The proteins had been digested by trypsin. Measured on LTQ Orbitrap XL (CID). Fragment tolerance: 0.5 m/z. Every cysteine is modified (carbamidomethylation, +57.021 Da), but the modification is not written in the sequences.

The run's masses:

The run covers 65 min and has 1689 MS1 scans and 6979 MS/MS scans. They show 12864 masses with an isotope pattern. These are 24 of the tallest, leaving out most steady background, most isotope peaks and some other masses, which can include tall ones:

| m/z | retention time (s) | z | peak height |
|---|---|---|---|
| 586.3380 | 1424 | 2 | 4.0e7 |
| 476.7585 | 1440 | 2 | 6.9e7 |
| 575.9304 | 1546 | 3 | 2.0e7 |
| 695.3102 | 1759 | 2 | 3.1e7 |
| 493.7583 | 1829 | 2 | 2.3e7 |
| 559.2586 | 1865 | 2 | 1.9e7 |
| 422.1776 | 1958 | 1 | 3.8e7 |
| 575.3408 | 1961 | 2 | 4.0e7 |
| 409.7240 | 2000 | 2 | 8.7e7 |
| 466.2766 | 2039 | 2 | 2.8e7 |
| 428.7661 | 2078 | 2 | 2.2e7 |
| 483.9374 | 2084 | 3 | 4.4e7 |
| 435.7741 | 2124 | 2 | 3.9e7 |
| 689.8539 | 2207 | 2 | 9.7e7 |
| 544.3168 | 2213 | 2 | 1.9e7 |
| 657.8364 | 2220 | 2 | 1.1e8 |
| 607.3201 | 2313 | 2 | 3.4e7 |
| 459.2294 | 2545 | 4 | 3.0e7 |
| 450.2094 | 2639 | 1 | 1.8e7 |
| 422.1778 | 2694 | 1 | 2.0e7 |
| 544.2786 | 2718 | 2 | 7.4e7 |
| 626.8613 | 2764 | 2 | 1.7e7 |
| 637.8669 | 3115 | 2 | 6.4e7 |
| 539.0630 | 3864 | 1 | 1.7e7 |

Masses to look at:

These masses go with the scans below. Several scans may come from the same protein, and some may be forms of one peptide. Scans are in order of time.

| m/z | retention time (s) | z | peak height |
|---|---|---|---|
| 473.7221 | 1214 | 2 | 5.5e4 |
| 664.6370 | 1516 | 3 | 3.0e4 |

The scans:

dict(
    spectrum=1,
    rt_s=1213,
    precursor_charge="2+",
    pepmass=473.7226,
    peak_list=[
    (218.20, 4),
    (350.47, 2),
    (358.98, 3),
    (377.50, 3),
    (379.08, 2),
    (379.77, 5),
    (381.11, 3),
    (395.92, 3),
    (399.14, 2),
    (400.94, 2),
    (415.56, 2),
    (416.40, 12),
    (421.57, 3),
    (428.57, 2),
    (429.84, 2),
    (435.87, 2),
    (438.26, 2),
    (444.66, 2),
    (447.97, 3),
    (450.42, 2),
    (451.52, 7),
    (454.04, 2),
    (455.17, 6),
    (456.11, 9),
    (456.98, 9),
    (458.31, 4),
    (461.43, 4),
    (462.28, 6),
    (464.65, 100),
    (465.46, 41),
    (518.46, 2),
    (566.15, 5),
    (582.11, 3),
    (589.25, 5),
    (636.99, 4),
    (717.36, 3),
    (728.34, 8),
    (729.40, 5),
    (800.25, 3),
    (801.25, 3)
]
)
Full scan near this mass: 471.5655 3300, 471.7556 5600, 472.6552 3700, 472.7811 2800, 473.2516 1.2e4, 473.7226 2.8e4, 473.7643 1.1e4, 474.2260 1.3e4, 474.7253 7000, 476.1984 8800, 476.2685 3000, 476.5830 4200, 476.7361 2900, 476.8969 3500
Identified fragments: 381.11 is y3; 416.40 is y7(2+); 464.65 is precursor-18(2+); 566.15 is b5; 589.25 is y5; 717.36 is y6; 800.25 is b7
Leading candidate: DNQAHAYK
How sure: 98%

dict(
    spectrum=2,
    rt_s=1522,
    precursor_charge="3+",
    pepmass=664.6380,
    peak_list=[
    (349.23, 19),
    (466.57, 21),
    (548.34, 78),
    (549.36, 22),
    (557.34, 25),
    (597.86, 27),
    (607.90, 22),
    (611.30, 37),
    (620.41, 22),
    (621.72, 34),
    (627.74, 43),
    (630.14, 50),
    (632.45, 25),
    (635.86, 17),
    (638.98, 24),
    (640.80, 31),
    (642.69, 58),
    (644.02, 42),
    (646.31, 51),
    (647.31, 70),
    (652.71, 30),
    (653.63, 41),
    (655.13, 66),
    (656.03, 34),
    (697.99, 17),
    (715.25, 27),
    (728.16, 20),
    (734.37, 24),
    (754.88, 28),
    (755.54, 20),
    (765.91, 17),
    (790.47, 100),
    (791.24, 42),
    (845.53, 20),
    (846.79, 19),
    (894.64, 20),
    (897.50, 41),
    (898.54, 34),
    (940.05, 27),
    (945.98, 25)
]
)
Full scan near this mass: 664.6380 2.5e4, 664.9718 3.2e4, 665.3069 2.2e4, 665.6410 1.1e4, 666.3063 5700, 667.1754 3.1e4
Identified fragments: 548.34 is y5; 549.36 is y5 13C; 630.14 is b11(2+); 640.80 is y11(2+); 697.99 is y12(2+); 734.37 is y7; 754.88 is y13(2+); 790.47 is y14(2+); 845.53 is b16(2+) or y15-18(2+); 897.50 is y8; 940.05 is y17(2+)
Leading candidate: LGNQANNM(ox)HVYADSTGQR
How sure: 99%

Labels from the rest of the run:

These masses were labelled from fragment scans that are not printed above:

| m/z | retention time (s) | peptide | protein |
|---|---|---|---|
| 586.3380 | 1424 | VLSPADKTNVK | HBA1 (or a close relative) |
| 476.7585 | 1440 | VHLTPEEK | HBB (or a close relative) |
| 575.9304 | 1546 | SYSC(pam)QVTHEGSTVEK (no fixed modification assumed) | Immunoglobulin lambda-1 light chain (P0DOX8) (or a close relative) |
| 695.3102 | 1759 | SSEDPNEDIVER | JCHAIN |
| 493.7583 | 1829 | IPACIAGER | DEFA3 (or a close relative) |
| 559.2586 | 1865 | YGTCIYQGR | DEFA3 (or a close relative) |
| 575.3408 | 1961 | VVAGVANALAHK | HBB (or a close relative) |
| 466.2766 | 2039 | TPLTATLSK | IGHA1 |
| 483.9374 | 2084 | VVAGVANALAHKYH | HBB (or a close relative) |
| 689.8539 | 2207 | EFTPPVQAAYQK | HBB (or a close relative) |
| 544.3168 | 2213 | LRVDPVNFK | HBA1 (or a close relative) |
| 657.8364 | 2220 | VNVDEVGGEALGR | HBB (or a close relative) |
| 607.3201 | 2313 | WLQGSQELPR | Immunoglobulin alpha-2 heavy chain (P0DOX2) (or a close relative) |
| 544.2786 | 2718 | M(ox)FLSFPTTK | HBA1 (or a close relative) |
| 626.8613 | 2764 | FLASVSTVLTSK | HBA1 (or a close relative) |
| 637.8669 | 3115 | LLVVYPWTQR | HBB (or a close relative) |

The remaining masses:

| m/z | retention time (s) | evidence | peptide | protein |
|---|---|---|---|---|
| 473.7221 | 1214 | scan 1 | DNQAHAYK | - |
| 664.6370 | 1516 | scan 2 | LGNQANNM(ox)HVYADSTGQR | - |
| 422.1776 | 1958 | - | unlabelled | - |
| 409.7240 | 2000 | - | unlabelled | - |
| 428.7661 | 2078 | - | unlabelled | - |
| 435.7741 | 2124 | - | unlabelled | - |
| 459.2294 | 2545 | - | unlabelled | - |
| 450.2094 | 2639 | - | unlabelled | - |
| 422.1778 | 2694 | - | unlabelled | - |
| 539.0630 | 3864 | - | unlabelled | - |